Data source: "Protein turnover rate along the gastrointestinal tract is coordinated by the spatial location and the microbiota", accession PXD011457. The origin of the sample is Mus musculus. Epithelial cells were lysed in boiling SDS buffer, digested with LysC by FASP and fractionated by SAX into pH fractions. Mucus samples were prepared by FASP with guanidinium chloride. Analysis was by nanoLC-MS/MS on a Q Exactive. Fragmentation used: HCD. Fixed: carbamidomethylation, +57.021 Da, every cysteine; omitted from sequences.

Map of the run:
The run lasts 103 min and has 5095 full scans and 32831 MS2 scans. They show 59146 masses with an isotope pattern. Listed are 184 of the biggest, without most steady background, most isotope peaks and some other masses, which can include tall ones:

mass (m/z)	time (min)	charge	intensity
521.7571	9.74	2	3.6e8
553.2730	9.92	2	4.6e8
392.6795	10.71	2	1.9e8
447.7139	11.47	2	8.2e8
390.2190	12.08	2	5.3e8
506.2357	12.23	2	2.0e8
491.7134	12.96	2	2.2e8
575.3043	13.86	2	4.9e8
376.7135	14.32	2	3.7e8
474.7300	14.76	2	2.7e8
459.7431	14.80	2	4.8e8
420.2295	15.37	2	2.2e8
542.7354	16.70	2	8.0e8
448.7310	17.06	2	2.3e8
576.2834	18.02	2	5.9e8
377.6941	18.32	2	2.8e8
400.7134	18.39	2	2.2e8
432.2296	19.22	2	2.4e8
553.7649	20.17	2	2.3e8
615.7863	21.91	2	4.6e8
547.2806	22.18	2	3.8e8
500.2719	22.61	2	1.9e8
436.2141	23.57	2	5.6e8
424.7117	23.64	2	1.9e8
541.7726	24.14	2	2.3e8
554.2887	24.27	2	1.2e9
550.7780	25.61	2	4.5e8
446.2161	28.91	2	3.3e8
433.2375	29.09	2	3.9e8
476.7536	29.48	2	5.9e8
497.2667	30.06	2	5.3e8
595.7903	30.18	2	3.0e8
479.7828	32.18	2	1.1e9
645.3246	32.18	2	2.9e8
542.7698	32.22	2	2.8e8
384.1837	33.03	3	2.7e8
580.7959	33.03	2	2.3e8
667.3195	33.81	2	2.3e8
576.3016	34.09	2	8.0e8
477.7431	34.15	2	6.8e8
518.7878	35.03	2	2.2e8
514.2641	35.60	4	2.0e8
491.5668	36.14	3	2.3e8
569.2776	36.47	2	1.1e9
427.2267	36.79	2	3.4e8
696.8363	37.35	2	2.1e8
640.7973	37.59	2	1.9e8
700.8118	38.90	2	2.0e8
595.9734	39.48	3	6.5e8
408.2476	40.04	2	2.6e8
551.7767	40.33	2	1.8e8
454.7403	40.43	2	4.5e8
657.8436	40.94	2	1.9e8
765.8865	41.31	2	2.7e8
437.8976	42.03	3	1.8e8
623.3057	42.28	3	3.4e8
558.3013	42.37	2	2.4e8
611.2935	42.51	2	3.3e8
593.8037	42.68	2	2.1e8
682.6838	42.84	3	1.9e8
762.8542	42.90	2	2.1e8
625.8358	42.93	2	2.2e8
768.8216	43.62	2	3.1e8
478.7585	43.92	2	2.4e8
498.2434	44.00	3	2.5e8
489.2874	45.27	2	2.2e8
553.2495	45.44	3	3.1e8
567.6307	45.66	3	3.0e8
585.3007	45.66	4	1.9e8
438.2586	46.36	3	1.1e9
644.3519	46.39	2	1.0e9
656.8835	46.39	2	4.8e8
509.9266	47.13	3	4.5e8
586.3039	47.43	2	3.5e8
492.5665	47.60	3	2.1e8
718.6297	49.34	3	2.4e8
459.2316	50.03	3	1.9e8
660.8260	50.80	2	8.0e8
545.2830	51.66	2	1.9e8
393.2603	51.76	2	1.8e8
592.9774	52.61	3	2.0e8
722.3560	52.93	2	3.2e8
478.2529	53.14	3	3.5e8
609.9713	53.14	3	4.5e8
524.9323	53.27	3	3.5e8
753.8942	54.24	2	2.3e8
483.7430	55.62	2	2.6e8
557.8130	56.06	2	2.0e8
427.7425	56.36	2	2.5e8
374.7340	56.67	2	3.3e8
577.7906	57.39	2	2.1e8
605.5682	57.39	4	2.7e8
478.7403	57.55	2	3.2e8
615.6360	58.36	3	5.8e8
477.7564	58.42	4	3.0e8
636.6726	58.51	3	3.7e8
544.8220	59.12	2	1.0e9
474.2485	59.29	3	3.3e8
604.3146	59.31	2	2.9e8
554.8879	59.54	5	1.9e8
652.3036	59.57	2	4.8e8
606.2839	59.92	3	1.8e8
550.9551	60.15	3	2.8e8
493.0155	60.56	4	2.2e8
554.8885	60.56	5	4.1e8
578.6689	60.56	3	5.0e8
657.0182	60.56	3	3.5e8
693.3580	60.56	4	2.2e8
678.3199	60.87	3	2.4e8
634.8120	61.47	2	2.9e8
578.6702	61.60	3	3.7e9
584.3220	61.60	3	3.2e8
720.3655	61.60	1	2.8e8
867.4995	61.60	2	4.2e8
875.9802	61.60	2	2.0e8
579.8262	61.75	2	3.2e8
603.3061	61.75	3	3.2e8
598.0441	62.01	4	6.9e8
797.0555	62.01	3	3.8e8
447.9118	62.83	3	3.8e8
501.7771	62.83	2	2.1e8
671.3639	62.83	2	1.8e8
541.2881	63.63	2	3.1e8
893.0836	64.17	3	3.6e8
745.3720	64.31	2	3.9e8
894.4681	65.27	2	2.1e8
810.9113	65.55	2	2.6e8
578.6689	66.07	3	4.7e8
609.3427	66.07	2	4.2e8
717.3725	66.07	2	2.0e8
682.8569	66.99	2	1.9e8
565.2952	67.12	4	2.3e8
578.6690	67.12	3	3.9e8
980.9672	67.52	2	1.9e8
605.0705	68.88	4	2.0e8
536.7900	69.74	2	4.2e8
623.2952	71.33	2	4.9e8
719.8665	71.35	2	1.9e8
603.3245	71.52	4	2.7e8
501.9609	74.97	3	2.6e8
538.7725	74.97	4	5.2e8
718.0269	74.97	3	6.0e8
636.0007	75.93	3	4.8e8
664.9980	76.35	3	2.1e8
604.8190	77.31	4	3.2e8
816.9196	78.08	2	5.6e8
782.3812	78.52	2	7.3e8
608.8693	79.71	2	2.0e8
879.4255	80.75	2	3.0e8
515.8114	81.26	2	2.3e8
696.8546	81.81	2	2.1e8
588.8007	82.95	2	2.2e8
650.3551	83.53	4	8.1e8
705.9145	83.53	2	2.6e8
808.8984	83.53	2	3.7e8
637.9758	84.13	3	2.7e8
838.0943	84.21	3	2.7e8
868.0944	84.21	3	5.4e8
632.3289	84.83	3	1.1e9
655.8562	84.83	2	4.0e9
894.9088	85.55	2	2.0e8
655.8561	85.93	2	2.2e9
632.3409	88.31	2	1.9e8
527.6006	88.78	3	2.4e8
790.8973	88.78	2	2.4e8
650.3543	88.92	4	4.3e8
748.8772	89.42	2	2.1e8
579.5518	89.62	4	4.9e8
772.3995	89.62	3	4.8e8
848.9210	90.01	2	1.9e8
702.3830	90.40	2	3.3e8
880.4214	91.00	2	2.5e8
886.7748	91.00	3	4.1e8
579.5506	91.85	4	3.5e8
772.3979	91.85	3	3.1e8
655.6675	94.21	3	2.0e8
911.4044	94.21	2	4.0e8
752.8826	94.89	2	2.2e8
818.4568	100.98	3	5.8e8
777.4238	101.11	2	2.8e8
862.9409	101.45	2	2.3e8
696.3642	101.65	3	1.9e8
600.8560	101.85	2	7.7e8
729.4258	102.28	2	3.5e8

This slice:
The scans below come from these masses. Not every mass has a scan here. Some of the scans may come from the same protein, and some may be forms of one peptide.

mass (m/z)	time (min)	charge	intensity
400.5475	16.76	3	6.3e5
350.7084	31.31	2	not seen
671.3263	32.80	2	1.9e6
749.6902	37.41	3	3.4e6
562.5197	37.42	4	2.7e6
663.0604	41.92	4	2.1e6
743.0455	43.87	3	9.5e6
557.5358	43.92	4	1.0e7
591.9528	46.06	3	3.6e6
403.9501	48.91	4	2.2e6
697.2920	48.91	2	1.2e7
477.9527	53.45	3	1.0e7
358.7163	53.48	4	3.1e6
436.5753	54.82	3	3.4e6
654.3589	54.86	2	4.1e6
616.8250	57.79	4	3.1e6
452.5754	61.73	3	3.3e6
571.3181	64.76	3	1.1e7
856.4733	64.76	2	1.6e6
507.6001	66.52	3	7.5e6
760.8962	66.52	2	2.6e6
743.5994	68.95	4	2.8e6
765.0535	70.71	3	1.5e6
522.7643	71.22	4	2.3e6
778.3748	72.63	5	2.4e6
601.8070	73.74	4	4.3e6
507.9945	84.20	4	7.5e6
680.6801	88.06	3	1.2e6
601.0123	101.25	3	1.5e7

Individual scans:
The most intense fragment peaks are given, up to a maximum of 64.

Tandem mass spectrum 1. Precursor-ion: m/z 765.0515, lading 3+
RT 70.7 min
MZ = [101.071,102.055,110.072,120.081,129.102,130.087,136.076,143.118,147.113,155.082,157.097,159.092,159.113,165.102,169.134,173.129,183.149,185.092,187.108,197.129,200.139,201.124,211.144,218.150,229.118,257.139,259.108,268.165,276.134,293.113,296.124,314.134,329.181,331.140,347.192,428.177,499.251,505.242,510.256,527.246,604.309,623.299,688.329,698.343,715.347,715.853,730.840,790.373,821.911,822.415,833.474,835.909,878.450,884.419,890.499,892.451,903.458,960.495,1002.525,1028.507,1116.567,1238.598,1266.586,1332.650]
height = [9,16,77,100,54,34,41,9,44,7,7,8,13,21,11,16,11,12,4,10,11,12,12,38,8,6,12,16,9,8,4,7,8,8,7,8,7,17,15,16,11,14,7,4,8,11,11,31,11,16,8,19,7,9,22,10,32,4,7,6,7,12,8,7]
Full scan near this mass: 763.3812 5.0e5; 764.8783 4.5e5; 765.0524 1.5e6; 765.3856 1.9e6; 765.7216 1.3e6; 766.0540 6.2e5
Peaks accounted for:
101.07 Q immonium
102.06 E immonium
110.07 H immonium
120.08 F immonium
129.10 y1-H2O
130.09 y1-NH3
136.08 Y immonium
147.11 y1
155.08 internal GP
183.15 internal PL-CO
200.14 y2-H2O
201.12 y2-NH3
211.14 internal PL
218.15 y2
259.11 b2-NH3
268.17 internal GPL
276.13 b2
293.11 internal YE
329.18 y3-H2O
347.19 y3
510.26 y4
730.84 b12²⁺
833.47 y7
835.91 b14²⁺
890.50 y8
892.45 b15²⁺
1238.60 a10
1266.59 b10
Peptide call: FQEGERVLCFHGPLLYEAK, 99%
Source protein: Mortality factor 4-like protein 1 (Morf4l1, P60762)

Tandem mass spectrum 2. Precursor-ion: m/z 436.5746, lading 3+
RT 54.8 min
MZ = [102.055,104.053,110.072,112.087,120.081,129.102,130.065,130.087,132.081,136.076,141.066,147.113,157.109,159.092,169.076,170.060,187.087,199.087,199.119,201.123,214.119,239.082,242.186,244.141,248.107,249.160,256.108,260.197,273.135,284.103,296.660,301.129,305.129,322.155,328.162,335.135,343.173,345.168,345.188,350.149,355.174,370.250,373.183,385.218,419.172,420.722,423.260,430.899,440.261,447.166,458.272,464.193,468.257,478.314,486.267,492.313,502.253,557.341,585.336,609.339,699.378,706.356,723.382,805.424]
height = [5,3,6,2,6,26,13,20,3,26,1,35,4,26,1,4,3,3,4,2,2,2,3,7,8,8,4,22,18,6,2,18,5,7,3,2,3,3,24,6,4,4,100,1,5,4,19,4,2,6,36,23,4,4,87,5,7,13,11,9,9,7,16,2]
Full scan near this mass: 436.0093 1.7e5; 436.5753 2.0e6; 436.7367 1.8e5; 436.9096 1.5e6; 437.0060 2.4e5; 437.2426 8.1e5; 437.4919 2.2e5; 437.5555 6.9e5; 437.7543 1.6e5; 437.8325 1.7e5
Peaks accounted for:
102.06 E immonium
112.09 R-NH3 immonium
129.10 y1-H2O
130.09 y1-NH3
136.08 Y immonium
147.11 y1
159.09 W immonium
214.12 internal VN
242.19 y2-H2O
244.14 b2
260.20 y2
273.14 internal NW-CO
296.66 y4-NH3²⁺
301.13 internal NW
322.16 internal WY-CO
345.19 a3
350.15 internal WY
355.17 b3-H2O
373.18 b3
423.26 y3
430.90 precursor-NH3³⁺
458.27 a4
464.19 internal NWY
468.26 b4-H2O
486.27 b4
557.34 a5
585.34 b5
609.34 y4
699.38 b6
706.36 y5-NH3
723.38 y5
805.42 y6-NH3
Peptide call: RSELVNWYLK, 99%
Source protein: DNA replication licensing factor MCM6 (Mcm6, P97311)

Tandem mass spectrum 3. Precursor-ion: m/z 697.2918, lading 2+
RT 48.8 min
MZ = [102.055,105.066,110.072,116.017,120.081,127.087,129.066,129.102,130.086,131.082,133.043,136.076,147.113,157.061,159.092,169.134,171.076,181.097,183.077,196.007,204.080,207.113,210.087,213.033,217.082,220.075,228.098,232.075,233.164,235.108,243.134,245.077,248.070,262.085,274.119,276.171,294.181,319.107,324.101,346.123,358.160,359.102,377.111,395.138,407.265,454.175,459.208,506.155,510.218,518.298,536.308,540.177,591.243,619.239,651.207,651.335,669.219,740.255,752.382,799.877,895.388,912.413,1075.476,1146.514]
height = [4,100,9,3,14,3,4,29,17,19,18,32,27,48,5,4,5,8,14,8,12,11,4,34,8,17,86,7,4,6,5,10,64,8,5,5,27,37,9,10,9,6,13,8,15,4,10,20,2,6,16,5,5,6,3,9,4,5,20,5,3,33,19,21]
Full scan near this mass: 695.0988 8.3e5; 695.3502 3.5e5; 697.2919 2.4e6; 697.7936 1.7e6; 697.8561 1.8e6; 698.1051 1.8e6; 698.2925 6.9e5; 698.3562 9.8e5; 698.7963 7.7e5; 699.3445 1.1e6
Peaks accounted for:
102.06 E immonium
120.08 F immonium
129.10 y1-H2O
130.09 y1-NH3
133.04 C(cam) immonium
136.08 Y immonium
147.11 y1
220.08 a2
248.07 b2
276.17 y2-H2O
294.18 y2
319.11 b3
346.12 internal TDE
358.16 internal DEL
359.10 internal CTD-H2O
377.11 internal CTD
395.14 internal CAY
407.27 y3
459.21 internal TDEL
506.16 internal CTDE
518.30 y4-H2O
536.31 y4
540.18 internal YCTD
651.34 y5
752.38 y6
895.39 y7-NH3
912.41 y7
1075.48 y8
1146.51 y9
Peptide call: SCAYCTDELFK, 99%
Source protein: Integrin beta-4 (Itgb4, A2A863)

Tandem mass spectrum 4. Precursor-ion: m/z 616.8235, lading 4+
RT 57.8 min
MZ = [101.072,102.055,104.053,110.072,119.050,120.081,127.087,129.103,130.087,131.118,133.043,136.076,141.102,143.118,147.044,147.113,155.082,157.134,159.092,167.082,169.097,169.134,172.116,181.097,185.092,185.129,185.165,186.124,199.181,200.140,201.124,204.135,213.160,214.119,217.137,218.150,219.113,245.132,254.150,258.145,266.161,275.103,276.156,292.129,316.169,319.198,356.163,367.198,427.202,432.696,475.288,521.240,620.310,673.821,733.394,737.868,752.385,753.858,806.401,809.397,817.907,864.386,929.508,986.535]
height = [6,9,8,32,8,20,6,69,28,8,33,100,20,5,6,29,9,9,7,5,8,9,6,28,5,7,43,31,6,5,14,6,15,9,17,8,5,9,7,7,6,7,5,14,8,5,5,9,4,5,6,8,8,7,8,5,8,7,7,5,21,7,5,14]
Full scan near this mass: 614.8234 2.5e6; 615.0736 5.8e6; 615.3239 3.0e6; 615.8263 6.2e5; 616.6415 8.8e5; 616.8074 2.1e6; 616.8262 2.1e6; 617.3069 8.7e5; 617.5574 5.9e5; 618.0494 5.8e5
Peaks accounted for: no ion series assigned
Peptide call: none found

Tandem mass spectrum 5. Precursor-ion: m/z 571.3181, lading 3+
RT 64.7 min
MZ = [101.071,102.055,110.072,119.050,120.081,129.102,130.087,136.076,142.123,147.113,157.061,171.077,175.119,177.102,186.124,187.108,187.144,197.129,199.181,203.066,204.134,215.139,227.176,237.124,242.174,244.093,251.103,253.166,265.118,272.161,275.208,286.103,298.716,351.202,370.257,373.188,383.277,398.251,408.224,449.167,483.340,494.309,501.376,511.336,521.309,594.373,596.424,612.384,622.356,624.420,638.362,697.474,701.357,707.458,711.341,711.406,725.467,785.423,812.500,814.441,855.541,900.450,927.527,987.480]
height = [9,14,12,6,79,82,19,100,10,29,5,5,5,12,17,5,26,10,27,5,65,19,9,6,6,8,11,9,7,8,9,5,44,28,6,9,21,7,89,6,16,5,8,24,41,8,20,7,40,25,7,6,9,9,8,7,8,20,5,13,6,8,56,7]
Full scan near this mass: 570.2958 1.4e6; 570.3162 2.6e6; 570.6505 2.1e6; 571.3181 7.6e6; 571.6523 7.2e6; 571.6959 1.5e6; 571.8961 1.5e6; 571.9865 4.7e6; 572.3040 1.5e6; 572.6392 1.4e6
Peaks accounted for:
101.07 Q immonium
120.08 F immonium
129.10 y1-H2O
130.09 y1-NH3
136.08 Y immonium
147.11 y1
186.12 y2-H2O
187.11 y2-NH3
187.14 internal LT-CO
197.13 internal LT-H2O
199.18 a2
203.07 internal SD
204.13 y2
215.14 internal LT
227.18 b2
237.12 internal YT-CO
265.12 internal YT
272.16 internal TIG
351.20 y3
383.28 b3
398.25 internal LRQ
408.22 y4
483.34 a4
494.31 b4-NH3
511.34 b4
521.31 y5
596.42 a5
622.36 y6
624.42 b5
697.47 a6
707.46 b6-H2O
725.47 b6
785.42 y7
812.50 b7
900.45 y8
927.53 b8
987.48 y9
Peptide call: ILRQLTSDYTIGFGK, 99%
Source protein: Integrin beta-4 (Itgb4, A2A863)

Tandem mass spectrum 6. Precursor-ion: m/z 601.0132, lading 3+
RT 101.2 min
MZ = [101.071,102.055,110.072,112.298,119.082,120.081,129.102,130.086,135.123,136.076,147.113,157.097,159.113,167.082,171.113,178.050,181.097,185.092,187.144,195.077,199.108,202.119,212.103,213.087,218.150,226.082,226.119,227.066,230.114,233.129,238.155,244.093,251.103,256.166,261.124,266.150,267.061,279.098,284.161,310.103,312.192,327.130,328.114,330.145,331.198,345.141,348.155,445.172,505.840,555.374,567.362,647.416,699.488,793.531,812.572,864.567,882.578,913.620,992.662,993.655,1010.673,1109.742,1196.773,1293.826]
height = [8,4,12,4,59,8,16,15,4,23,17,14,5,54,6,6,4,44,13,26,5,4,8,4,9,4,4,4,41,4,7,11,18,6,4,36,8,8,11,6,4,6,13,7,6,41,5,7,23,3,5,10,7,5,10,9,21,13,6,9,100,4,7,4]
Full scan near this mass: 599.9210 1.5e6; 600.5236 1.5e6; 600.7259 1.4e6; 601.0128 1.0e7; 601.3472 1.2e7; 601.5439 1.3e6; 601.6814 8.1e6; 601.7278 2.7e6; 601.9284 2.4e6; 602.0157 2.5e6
Peaks accounted for:
101.07 Q immonium
129.10 y1-H2O
130.09 y1-NH3
136.08 Y immonium
147.11 y1
157.10 internal PS-CO
167.08 internal PS-H2O
171.11 internal PT-CO
181.10 internal PT-H2O
185.09 internal PS
199.11 internal PT
202.12 a2
212.10 b2-H2O
213.09 b2-NH3
218.15 y2
230.11 b2
233.13 internal YP-CO
244.09 internal QD
251.10 internal DY-CO
261.12 internal YP
266.15 internal PSV-H2O
279.10 internal DY
284.16 internal PSV
312.19 internal PTL
327.13 b3-H2O
328.11 b3-NH3
330.15 internal YPS-H2O
345.14 b3
348.16 internal YPS
505.84 y9²⁺
555.37 y10²⁺
567.36 internal PTLVR
647.42 y12²⁺
699.49 y6
812.57 y7
913.62 y8
992.66 y9-H2O
993.66 y9-NH3
1010.67 y9
1109.74 y10
1196.77 y11
1293.83 y12
Peptide call: TQDYPSVPTLVRLLAK, 99%
Source protein: Integrin beta-4 (Itgb4, A2A863)

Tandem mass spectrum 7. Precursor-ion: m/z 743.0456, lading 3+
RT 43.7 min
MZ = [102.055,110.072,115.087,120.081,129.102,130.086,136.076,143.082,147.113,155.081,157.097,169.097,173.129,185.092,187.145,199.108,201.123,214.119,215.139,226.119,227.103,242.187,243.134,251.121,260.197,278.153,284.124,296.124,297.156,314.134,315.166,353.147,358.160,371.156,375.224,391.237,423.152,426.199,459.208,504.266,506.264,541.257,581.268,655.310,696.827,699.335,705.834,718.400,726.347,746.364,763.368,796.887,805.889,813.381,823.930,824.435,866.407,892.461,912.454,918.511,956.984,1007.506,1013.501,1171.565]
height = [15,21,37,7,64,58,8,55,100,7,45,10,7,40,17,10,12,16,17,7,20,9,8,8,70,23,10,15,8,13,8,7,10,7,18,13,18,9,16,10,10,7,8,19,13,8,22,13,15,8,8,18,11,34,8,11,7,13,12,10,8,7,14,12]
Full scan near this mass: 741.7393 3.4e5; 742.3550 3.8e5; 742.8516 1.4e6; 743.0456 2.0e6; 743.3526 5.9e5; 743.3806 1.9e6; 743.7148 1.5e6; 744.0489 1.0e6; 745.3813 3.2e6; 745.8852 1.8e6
Peaks accounted for:
102.06 E immonium
110.07 H immonium
115.09 a2
129.10 y1-H2O
130.09 y1-NH3
143.08 b2
147.11 y1
173.13 internal TV-CO
187.15 internal TL-CO
201.12 internal TV
214.12 b3
215.14 internal TL
242.19 y2-H2O
243.13 internal EL
260.20 y2
297.16 b4-H2O
315.17 b4
358.16 internal ELD
375.22 y3
426.20 b5-H2O
459.21 internal ELDT
504.27 y4
541.26 b10²⁺
581.27 b6
655.31 b12²⁺
696.83 b13-H2O²⁺
705.83 b13²⁺
718.40 y6
746.36 b14-H2O²⁺
796.89 b15-H2O²⁺
805.89 b15²⁺
823.93 y14²⁺
824.44 y14²⁺+i
892.46 y15²⁺
918.51 y8
956.98 y16²⁺
1007.51 y17²⁺
Peptide call: AAATEHSQRELDTVTLEDIK, 99%
Source protein: 26S proteasome non-ATPase regulatory subunit 3 (Psmd3, P14685)

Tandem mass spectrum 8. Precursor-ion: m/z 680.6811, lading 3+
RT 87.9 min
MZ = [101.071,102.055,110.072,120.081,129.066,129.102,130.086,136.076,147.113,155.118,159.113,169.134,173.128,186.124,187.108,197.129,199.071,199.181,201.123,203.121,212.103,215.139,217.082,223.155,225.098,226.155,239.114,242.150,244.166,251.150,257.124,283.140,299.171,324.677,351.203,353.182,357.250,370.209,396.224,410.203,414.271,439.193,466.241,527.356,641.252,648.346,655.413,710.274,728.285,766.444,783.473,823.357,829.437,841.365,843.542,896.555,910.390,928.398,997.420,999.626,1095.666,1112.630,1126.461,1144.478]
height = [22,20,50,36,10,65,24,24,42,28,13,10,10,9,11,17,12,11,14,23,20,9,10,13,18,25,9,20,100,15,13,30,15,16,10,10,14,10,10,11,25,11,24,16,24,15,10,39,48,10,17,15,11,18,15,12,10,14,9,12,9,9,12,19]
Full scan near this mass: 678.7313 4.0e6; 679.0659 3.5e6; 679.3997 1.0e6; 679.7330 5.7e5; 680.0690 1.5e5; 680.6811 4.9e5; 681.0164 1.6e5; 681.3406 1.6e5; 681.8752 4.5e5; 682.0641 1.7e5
Peaks accounted for:
101.07 Q immonium
102.06 E immonium
110.07 H immonium
129.10 y1-H2O
130.09 y1-NH3
147.11 y1
159.11 internal SV-CO
173.13 internal SL-CO
187.11 internal SV
199.07 internal SE-H2O
201.12 internal SL
217.08 internal SE
225.10 b2
226.16 y2-H2O
242.15 internal LQ
244.17 y2
257.12 internal QQ
299.17 internal QLG
357.25 y3
370.21 internal LQQ
414.27 y4
439.19 b4
527.36 y5
641.25 b6
655.41 y6
710.27 b7-H2O
728.29 b7
766.44 y7-NH3
783.47 y7
823.36 b8-H2O
841.37 b8
896.56 y8
910.39 b9-H2O
928.40 b9
997.42 b10-H2O
1112.63 y10
1126.46 b11-H2O
1144.48 b11
Peptide call: HSVDSDSLSSELQQLGLPK, 99%
Source protein: COMM domain-containing protein 4 (Commd4, Q9CQ02)

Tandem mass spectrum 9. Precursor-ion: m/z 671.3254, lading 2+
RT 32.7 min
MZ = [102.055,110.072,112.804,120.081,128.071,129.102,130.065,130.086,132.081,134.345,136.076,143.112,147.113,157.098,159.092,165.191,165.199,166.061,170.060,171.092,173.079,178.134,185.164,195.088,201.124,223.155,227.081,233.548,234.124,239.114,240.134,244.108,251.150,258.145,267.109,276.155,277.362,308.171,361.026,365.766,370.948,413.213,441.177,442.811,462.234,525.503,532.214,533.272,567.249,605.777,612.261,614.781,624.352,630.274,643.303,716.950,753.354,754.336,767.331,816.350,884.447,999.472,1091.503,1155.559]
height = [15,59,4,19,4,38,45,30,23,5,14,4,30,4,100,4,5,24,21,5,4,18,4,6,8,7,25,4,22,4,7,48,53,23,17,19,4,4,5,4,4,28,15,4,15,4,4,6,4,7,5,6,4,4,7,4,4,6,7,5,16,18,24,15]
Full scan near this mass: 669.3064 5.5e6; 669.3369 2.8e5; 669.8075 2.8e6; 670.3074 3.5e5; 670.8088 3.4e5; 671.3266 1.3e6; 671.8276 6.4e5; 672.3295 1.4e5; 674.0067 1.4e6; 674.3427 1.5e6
Peaks accounted for:
102.06 E immonium
110.07 H immonium
129.10 y1-H2O
130.09 y1-NH3
147.11 y1
157.10 internal GV
159.09 W immonium
239.11 internal EH-CO
244.11 b2
258.15 y2-H2O
267.11 internal EH
276.16 y2
413.21 y3
643.30 y5
753.35 y6-H2O
754.34 y6-NH3
884.45 y7
999.47 y8
1155.56 y10
Peptide call: WGVDLQTEHEK, 99%
Source protein: Asparaginyl-tRNA synthetase (Nars2, Q8BGV0)
Looks chimeric with: LHGSGDLEAWEK, 2+, precursor 671.32. Ions: b2 251.15, b3 308.17, y3 462.23, y4 533.27, b6 567.25, y10 1091.50

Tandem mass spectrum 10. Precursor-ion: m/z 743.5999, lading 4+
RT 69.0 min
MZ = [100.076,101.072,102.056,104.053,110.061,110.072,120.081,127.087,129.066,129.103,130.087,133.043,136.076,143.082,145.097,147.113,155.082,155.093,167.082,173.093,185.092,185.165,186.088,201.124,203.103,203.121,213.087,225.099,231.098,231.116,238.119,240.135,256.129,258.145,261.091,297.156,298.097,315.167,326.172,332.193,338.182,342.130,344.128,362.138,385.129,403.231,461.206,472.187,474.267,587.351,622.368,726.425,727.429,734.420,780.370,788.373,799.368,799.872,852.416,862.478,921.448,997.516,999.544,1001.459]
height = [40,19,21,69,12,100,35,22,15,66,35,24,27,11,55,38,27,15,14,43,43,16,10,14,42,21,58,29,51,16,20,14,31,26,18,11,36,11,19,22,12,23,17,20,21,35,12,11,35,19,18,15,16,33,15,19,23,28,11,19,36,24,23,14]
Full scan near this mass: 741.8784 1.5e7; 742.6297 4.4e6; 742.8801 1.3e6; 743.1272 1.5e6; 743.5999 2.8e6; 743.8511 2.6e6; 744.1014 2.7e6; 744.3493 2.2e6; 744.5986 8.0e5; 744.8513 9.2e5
Peaks accounted for:
101.07 Q immonium
102.06 E immonium
104.05 M immonium
110.07 H immonium
120.08 F immonium
129.07 internal AG
129.10 y1-H2O
130.09 y1-NH3
133.04 C(cam) immonium
143.08 internal AA
145.10 a2
147.11 y1
155.08 b2-H2O
173.09 b2
185.09 internal TT-H2O
186.09 internal GQ
201.12 internal LS
203.10 internal TT
203.12 internal MV-CO
213.09 internal TE-H2O
225.10 internal SH
231.10 internal TE
231.12 internal MV
256.13 b3-H2O
258.15 y2-NH3
261.09 internal EM
298.10 internal HC
315.17 y3-NH3
332.19 y3
338.18 internal LSH
342.13 internal PED
344.13 internal TEM-H2O
362.14 internal TEM
385.13 internal SHC
403.23 y4
461.21 internal TEMV
474.27 y5
587.35 y6
734.42 y7
780.37 y20³⁺
862.48 y8
921.45 y16²⁺
999.54 y9
1001.46 y17²⁺
Peptide call: ATTEMVLSHCPEDVELCHQFIAAGQK, 90%
Source protein: Asparaginyl-tRNA synthetase (Nars2, Q8BGV0)

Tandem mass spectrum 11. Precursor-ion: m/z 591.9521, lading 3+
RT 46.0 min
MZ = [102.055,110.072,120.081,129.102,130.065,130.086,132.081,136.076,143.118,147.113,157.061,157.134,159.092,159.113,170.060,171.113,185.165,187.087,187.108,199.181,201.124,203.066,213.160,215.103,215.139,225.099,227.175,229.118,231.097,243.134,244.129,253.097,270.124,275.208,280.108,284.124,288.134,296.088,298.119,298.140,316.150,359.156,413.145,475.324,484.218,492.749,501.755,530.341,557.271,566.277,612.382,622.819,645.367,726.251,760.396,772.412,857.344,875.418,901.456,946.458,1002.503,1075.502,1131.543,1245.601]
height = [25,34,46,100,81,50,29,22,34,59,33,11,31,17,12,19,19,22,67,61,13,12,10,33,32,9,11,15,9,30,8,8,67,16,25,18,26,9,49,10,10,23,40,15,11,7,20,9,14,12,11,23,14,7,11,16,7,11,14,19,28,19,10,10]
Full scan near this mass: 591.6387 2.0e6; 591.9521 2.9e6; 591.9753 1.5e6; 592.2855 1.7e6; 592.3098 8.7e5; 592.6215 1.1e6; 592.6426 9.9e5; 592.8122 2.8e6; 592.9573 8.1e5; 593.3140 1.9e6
Peaks accounted for:
102.06 a1
110.07 H immonium
129.10 y1-H2O
130.09 y1-NH3
147.11 y1
159.09 W immonium
275.21 y2
288.13 a2
298.12 b2-H2O
413.15 b3-H2O
475.32 y4
492.75 y8-H2O²⁺
501.76 y8²⁺
557.27 y9-H2O²⁺
566.28 y9²⁺
612.38 y5
622.82 y10²⁺
772.41 y6
901.46 y7
1002.50 y8
1131.54 y9
Peptide call: EWDVLETECHSLKK, 99%
Source protein: Sarcolemmal membrane-associated protein (Slmap, Q3URD3)

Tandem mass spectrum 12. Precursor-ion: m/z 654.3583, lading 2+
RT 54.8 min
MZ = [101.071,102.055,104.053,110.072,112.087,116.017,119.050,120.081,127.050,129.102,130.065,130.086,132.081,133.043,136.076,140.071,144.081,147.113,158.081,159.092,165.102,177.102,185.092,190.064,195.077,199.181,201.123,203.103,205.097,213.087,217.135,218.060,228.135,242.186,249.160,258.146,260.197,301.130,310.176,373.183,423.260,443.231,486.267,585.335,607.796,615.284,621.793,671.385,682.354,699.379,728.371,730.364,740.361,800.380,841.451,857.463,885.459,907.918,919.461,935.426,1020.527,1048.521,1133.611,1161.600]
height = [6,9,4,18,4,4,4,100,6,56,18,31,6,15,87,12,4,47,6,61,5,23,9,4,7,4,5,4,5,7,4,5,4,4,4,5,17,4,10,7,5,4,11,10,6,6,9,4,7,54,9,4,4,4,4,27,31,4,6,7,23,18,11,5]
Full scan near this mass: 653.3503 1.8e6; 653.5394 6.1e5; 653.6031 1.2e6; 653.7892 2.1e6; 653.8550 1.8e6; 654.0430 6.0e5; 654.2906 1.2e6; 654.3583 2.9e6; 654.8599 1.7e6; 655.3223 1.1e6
Same neutral mass as scan 2, at another charge and at about the same time. The peaks in common include scan 2's b3, b4, b5, b6, y1, y2 and y3.
Peaks accounted for:
102.06 E immonium
112.09 R-NH3 immonium
129.10 y1-H2O
130.09 y1-NH3
136.08 Y immonium
147.11 y1
159.09 W immonium
242.19 y2-H2O
260.20 y2
301.13 internal NW
373.18 b3
423.26 y3
443.23 b7²⁺
486.27 b4
585.34 b5
671.39 a6
682.35 b6-NH3
699.38 b6
857.46 a7
885.46 b7
1020.53 a8
1048.52 b8
1133.61 a9
1161.60 b9
Peptide call: RSELVNWYLK, 99%
Source protein: DNA replication licensing factor MCM6 (Mcm6, P97311)

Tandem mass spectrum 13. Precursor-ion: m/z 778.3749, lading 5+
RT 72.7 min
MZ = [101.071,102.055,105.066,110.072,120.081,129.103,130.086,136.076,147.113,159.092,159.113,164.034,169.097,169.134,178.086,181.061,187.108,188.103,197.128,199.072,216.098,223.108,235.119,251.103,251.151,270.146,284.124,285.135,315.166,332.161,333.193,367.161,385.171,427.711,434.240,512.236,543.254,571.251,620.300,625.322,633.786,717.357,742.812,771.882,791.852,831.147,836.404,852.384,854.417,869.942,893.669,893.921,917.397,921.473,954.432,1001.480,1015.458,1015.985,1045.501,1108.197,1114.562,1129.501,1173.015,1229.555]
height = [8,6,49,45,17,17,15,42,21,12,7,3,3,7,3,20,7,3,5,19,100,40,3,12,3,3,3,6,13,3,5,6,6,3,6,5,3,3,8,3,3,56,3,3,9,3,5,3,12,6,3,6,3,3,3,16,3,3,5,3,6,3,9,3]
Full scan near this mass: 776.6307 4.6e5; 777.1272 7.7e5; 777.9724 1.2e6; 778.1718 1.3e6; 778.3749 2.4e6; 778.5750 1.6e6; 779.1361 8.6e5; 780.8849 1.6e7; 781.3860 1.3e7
Peaks accounted for:
101.07 Q immonium
102.06 E immonium
110.07 H immonium
120.08 F immonium
129.10 y1-H2O
130.09 y1-NH3
136.08 Y immonium
147.11 y1
159.09 W immonium
159.11 internal VS-CO
169.10 internal VS-H2O
169.13 internal VP-CO
187.11 internal VS
188.10 a2
197.13 internal VP
199.07 b2-NH3
216.10 b2
223.11 internal SY-CO
235.12 internal HP
251.10 internal SY
284.12 internal PGE
285.14 internal FH
315.17 b3
333.19 y2
385.17 b4-NH3
427.71 y7²⁺
434.24 y3
512.24 internal PVEGE
571.25 internal PGETW
620.30 y5
625.32 internal PVEGEL
717.36 y6
771.88 y13²⁺
836.40 y7-H2O
854.42 y7
869.94 y15²⁺
1001.48 y8
1108.20 b30³⁺
1114.56 y9
Peptide call: SQVSYSTQDNTAHGHRDYVPVEGELLFHPGETWK via the M+3 peak, 90%
Source protein: Integrin beta-4 (Itgb4, A2A863)

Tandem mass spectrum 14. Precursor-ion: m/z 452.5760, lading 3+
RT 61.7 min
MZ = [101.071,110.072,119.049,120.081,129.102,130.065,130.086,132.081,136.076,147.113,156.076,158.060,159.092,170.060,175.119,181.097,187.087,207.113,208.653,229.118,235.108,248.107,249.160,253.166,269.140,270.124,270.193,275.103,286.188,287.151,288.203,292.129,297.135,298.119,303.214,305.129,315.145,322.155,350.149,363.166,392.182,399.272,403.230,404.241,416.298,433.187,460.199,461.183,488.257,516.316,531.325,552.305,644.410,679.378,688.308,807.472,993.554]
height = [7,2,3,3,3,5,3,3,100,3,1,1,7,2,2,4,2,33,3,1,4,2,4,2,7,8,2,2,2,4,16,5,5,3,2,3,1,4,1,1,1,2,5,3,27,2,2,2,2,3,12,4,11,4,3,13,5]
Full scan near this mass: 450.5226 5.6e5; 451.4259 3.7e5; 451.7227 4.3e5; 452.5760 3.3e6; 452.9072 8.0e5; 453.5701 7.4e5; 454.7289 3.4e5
Peaks accounted for:
101.07 Q immonium
129.10 y1-H2O
130.09 y1-NH3
136.08 Y immonium
147.11 y1
159.09 W immonium
207.11 a2
208.65 y3²⁺
229.12 internal LD
235.11 b2
270.19 internal LR
286.19 y2-NH3
287.15 internal QW-CO
292.13 internal YQ
303.21 y2
315.15 internal QW
322.16 internal WY-CO
350.15 internal WY
363.17 b3
392.18 internal YLD
399.27 y3-NH3
404.24 y6²⁺
416.30 y3
531.33 y4
552.31 y8-H2O²⁺
644.41 y5
807.47 y6
993.55 y7
Peptide call: AYQWYLDLRK, 99%
Source protein: Asparaginyl-tRNA synthetase (Nars2, Q8BGV0)

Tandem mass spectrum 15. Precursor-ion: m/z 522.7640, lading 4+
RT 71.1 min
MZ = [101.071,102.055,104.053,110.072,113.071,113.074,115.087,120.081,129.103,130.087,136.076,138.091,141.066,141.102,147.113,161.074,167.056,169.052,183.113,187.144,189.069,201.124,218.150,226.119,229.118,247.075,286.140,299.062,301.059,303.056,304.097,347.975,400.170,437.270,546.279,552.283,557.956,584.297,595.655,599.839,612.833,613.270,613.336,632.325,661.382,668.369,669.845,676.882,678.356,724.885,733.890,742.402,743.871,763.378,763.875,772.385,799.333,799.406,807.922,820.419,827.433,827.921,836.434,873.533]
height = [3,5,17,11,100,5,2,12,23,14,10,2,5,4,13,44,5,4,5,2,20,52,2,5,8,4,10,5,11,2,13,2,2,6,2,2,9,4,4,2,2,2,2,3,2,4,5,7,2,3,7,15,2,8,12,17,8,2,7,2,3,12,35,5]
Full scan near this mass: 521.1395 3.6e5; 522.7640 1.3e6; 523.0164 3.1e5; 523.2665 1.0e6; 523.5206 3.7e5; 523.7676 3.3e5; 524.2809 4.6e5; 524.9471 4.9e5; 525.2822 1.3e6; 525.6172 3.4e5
Peaks accounted for:
104.05 M immonium
110.07 H immonium
129.10 y1-H2O
130.09 y1-NH3
147.11 y1
161.07 a2
189.07 b2
201.12 internal DL-CO
229.12 internal DL
247.08 internal MD
286.14 internal DLG
304.10 b3
437.27 y7²⁺
557.96 y14³⁺
595.66 y15³⁺
599.84 y10-NH3²⁺
661.38 y5
668.37 y11-NH3²⁺
676.88 y11²⁺
733.89 y12-NH3²⁺
742.40 y12²⁺
799.41 y13-NH3²⁺
807.92 y13²⁺
827.43 y14-H2O²⁺
827.92 y14-NH3²⁺
836.43 y14²⁺
873.53 y7
Peptide call: GMDLGMMHRADVIRLMNK, 99%
Source protein: Translation initiation factor IF-3, mitochondrial (Mtif3, Q9CZD5)

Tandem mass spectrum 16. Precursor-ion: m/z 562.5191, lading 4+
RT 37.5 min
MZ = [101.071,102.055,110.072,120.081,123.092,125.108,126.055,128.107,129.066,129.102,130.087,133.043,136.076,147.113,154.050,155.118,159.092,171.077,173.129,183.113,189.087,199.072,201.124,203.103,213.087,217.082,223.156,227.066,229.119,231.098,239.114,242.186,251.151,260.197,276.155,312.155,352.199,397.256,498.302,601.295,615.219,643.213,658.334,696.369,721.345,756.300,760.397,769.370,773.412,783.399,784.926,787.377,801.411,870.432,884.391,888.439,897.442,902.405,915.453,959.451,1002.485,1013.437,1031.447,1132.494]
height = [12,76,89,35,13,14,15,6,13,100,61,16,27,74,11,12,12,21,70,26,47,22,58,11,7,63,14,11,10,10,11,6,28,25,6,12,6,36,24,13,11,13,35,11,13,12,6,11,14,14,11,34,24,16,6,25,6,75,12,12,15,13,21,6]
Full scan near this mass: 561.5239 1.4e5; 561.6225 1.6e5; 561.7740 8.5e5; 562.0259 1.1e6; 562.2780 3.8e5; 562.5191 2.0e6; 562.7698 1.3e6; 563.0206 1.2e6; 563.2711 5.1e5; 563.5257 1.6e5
Peaks accounted for:
102.06 E immonium
110.07 H immonium
129.10 y1-H2O
130.09 y1-NH3
133.04 C(cam) immonium
147.11 y1
173.13 a2
183.11 b2-H2O
189.09 internal SE-CO
199.07 internal SE-H2O
201.12 b2
203.10 internal TE-CO
213.09 internal TE-H2O
217.08 internal SE
223.16 internal HL-CO
229.12 internal EV
231.10 internal TE
239.11 internal TH
242.19 y2-H2O
251.15 internal HL
260.20 y2
312.16 b3-H2O
352.20 internal THL
397.26 y3
498.30 y4
658.33 y5
696.37 b6-H2O
769.37 y6-H2O
773.41 a7
783.40 b7-H2O
787.38 y6
801.41 b7
884.39 y7-H2O
902.41 y7
959.45 y16²⁺
1013.44 y8-H2O
1031.45 y8
1132.49 y9
Peptide call: LSEVERSLSNTEDECTHLK, 98%
Source protein: Sarcolemmal membrane-associated protein (Slmap, Q3URD3)

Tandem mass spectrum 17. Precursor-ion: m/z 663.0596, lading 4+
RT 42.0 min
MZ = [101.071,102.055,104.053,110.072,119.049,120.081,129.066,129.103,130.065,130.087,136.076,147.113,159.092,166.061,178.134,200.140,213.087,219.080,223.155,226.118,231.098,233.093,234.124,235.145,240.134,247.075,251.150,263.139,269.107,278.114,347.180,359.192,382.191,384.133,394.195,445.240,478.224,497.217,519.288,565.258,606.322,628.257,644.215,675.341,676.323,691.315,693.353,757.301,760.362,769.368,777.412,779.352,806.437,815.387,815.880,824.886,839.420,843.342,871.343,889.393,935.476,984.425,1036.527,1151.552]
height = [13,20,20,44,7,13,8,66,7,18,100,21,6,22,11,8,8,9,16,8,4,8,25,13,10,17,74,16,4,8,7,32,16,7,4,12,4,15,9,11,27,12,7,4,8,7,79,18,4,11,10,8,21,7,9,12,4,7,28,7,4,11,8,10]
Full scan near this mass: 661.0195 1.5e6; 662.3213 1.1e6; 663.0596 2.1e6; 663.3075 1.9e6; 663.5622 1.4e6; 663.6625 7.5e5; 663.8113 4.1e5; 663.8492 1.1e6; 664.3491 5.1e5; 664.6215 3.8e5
Peaks accounted for:
101.07 Q immonium
102.06 E immonium
104.05 M immonium
110.07 H immonium
129.10 y1-H2O
130.09 y1-NH3
147.11 y1
213.09 internal TE-H2O
219.08 internal MD-CO
223.16 a2
231.10 internal TE
247.08 internal MD
251.15 b2
269.11 internal HM
347.18 y6²⁺
382.19 b3
384.13 internal HMD
497.22 b4
519.29 y4
606.32 y5
628.26 b5
675.34 y6-H2O
676.32 y6-NH3
693.35 y6
757.30 b6
760.36 y13-H2O²⁺
769.37 y13²⁺
806.44 y7
824.89 y14-NH3²⁺
871.34 b7
935.48 y8
984.43 b8
1036.53 y9
1151.55 y10
Peptide call: LHMDMENLQEEKDTEISSTRDK, 99%
Source protein: Sarcolemmal membrane-associated protein (Slmap, Q3URD3)

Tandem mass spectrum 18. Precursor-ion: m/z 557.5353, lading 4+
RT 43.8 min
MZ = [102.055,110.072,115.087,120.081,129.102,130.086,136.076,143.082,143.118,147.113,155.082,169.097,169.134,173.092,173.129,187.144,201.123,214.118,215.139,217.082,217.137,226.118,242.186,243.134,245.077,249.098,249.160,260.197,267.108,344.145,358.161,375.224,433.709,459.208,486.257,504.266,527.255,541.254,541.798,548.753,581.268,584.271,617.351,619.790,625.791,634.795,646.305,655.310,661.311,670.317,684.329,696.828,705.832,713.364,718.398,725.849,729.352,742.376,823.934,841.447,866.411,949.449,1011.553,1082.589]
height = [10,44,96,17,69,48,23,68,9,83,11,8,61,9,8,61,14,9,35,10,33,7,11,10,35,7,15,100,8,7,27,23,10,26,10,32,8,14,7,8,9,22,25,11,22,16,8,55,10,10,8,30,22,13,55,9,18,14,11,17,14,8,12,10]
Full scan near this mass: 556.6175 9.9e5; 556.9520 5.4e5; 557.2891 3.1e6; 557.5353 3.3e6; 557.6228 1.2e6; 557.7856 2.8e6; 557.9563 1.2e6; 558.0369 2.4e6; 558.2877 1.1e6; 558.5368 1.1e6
The same neutral mass as scan 7, in a different charge state and at about the same time. Recurring here: that scan's b12²⁺, b13²⁺, y1, y2, y3, y4, y6 and y14²⁺.
Peaks accounted for:
102.06 E immonium
110.07 H immonium
115.09 a2
129.10 y1-H2O
130.09 y1-NH3
143.08 b2
147.11 y1
155.08 internal AT-H2O
173.09 internal AT
173.13 internal TV-CO
187.14 internal TL-CO
201.12 internal TV
214.12 b3
215.14 internal TL
217.08 internal DT
242.19 y2-H2O
243.13 internal EL
245.08 internal ED
249.10 internal EH-H2O
260.20 y2
267.11 internal EH
358.16 internal ELD
375.22 y3
459.21 internal ELDT
486.26 y4-H2O
504.27 y4
541.25 b10²⁺
581.27 b6
617.35 y5
646.31 b12-H2O²⁺
655.31 b12²⁺
696.83 b13-H2O²⁺
705.83 b13²⁺
718.40 y6
823.93 y14²⁺
Peptide call: AAATEHSQRELDTVTLEDIK, 99%
Source protein: 26S proteasome non-ATPase regulatory subunit 3 (Psmd3, P14685)
Looks chimeric with: LMDEVAGIVAARHCK, 3+, precursor 557.29. Ions: y6 742.38, y7 841.45, y9 1011.55, y10 1082.59

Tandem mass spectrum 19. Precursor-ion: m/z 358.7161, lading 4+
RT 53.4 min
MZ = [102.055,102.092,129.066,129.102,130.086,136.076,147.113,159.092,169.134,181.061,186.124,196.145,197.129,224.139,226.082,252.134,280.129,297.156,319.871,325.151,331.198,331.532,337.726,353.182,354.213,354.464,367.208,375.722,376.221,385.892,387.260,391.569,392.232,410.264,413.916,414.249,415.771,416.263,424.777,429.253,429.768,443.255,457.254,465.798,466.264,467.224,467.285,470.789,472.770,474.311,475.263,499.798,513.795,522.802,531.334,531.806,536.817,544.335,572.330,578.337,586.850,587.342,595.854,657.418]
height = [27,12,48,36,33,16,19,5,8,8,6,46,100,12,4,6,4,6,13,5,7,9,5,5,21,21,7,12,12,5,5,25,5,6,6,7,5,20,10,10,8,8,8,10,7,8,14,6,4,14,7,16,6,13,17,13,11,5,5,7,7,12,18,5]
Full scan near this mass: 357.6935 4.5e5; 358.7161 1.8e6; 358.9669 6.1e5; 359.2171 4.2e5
Peaks accounted for:
102.06 E immonium
129.10 y1-H2O
130.09 y1-NH3
136.08 Y immonium
147.11 y1
224.14 b2-H2O
353.18 b3-H2O
354.21 precursor-H2O⁴⁺
354.46 precursor-H2O⁴⁺+i
416.26 y6-NH3²⁺
424.78 y6²⁺
429.25 b10³⁺
465.80 y7-NH3²⁺
467.22 b4-H2O
474.31 y7²⁺
531.33 y8²⁺
586.85 y9-H2O²⁺
587.34 y9-NH3²⁺
595.85 y9²⁺
Peptide call: QIENVLRRYIK, 99%
Source protein: Eukaryotic translation initiation factor 2 subunit 2 (Eif2s2, Q99L45)

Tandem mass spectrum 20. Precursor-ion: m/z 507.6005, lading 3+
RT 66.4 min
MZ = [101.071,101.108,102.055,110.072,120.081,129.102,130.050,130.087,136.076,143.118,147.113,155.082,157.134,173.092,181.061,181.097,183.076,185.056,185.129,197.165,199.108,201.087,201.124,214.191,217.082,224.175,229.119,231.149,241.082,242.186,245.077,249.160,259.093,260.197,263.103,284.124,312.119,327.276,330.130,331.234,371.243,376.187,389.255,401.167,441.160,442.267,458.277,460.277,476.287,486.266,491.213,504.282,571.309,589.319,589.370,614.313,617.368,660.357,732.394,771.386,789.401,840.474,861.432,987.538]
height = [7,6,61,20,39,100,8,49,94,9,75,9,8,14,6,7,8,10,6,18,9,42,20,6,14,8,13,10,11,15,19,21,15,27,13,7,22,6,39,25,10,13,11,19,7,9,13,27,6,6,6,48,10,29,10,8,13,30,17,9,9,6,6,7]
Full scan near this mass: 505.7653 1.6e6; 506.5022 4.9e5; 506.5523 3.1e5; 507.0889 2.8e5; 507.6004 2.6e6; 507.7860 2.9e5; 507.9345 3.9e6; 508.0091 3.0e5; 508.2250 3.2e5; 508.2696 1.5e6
Peaks accounted for:
101.11 a1
102.06 E immonium
120.08 F immonium
129.10 y1-H2O
130.09 y1-NH3
147.11 y1
214.19 a2
224.18 b2-H2O
242.19 b2
260.20 y2
312.12 internal EAE-H2O
330.13 internal EAE
331.23 y3
371.24 b3-H2O
376.19 internal IFD
389.26 b3
401.17 internal AEEA
442.27 y4-H2O
460.28 y4
476.29 a4
491.21 internal FDID
504.28 b4
571.31 y5-H2O
589.32 y5
589.37 a5
617.37 b5
660.36 y6
732.39 b6
771.39 y7-H2O
789.40 y7
861.43 b7
Peptide call: KIFDIDEAEEAIK, 99%
Source protein: Eukaryotic translation initiation factor 2 subunit 2 (Eif2s2, Q99L45)

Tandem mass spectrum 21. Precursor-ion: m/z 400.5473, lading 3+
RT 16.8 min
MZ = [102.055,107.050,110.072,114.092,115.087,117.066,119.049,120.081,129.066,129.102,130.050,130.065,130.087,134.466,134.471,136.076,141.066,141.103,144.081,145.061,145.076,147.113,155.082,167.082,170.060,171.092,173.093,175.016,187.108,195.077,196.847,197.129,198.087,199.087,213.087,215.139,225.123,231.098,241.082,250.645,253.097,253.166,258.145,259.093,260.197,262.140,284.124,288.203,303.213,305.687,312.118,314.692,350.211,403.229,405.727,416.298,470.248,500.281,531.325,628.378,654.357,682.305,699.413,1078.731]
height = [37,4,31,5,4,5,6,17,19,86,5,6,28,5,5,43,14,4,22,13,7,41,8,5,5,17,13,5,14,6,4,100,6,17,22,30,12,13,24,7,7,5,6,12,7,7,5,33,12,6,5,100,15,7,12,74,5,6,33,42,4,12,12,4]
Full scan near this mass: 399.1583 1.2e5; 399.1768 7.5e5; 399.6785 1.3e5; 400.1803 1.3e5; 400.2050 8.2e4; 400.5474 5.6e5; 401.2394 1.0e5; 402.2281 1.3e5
Peaks accounted for:
102.06 a1
129.10 y1-H2O
130.09 y1-NH3
147.11 y1
213.09 internal PD
215.14 a2
225.12 b2-H2O
231.10 internal EE-CO
241.08 internal EE-H2O
259.09 internal EE
284.12 internal APD
303.21 y2
305.69 y5-H2O²⁺
314.69 y5²⁺
350.21 y6²⁺
405.73 y7-H2O²⁺
416.30 y3
470.25 y8-H2O²⁺
531.33 y4
628.38 y5
699.41 y6
Peptide call: ELEEAPDIRK, 99%
Source protein: RNA polymerase II subunit A C-terminal domain phosphatase (Ctdp1, Q7TSG2)

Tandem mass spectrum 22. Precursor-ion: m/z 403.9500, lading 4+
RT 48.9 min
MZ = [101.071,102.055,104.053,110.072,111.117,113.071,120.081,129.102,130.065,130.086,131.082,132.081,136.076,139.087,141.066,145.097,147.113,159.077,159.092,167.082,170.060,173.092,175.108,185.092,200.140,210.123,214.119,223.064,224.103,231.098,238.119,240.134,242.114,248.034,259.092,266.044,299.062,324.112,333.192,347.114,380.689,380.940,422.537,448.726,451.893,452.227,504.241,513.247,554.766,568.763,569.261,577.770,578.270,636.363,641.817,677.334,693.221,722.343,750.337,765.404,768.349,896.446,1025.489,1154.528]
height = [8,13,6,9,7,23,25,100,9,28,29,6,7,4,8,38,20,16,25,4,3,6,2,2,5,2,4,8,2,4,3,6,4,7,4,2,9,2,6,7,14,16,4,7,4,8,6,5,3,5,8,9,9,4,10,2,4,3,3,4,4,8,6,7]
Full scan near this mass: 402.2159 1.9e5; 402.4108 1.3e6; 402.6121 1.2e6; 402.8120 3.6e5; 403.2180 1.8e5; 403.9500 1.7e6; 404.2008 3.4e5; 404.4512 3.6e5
Peaks accounted for: no ion series assigned
Peptide call: no peptide assigned

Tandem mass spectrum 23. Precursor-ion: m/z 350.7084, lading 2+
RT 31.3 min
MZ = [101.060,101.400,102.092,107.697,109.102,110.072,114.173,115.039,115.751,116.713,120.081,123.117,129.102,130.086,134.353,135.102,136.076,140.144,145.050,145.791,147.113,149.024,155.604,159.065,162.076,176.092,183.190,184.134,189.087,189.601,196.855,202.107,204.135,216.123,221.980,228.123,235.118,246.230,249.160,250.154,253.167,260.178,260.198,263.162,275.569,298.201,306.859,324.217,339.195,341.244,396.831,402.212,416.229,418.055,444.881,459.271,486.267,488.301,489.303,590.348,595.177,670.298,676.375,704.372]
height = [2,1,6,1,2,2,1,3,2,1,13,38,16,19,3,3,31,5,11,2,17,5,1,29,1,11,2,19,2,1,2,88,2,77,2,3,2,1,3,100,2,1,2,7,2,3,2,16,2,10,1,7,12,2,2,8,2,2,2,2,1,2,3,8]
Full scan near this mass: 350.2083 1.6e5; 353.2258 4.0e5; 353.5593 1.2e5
Peaks accounted for: no ion series assigned
Peptide call: no peptide assigned

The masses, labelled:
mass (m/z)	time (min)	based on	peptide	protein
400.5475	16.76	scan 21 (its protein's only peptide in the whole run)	ELEEAPDIRK	Ctdp1 (rests on one peptide)
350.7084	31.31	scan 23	no label	-
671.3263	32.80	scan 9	WGVDLQTEHEK	Nars2
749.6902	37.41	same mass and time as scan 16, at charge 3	LSEVERSLSNTEDECTHLK	Slmap
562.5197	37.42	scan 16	LSEVERSLSNTEDECTHLK	Slmap
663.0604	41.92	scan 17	LHMDMENLQEEKDTEISSTRDK	Slmap
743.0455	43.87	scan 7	AAATEHSQRELDTVTLEDIK	Psmd3
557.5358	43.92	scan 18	AAATEHSQRELDTVTLEDIK	Psmd3
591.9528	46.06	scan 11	EWDVLETECHSLKK	Slmap
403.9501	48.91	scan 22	no label	-
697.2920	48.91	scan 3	SCAYCTDELFK	Itgb4
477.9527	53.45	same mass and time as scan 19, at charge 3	QIENVLRRYIK	Eif2s2
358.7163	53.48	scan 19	QIENVLRRYIK	Eif2s2
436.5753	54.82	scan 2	RSELVNWYLK	Mcm6
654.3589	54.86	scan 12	RSELVNWYLK	Mcm6
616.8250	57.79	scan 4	no label	-
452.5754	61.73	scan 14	AYQWYLDLRK	Nars2
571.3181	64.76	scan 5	ILRQLTSDYTIGFGK	Itgb4
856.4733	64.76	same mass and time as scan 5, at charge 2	ILRQLTSDYTIGFGK	Itgb4
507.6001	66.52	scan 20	KIFDIDEAEEAIK	Eif2s2
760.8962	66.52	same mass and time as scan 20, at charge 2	KIFDIDEAEEAIK	Eif2s2
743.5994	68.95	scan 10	ATTEMVLSHCPEDVELCHQFIAAGQK	Nars2
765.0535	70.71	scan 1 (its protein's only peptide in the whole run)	FQEGERVLCFHGPLLYEAK	Morf4l1 (rests on one peptide)
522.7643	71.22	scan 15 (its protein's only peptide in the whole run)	GMDLGMMHRADVIRLMNK	Mtif3 (rests on one peptide)
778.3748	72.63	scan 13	SQVSYSTQDNTAHGHRDYVPVEGELLFHPGETWK via the M+3 peak	Itgb4
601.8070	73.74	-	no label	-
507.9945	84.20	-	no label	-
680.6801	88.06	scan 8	HSVDSDSLSSELQQLGLPK	Commd4
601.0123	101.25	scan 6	TQDYPSVPTLVRLLAK	Itgb4

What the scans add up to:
- Scans 3, 5, 6 and 13: 4 peptides of Integrin beta-4 (Itgb4, A2A863). These scans cover residues 48-58, 160-174, 302-317 and 1024-1057 of its 1818 residues.
- Scans 9, 10 and 14: 3 peptides of Asparaginyl-tRNA synthetase (Nars2, Q8BGV0). These scans cover residues 282-307, 343-353 and 427-436 of its 477 residues.
- Scans 11, 16 and 17: 3 peptides of Sarcolemmal membrane-associated protein (Slmap, Q3URD3). These scans cover residues 272-290, 572-593 and 682-695 of its 845 residues.
- Scans 19 and 20: 2 peptides of Eukaryotic translation initiation factor 2 subunit 2 (Eif2s2, Q99L45). These scans cover residues 87-99 and 264-274 of its 331 residues.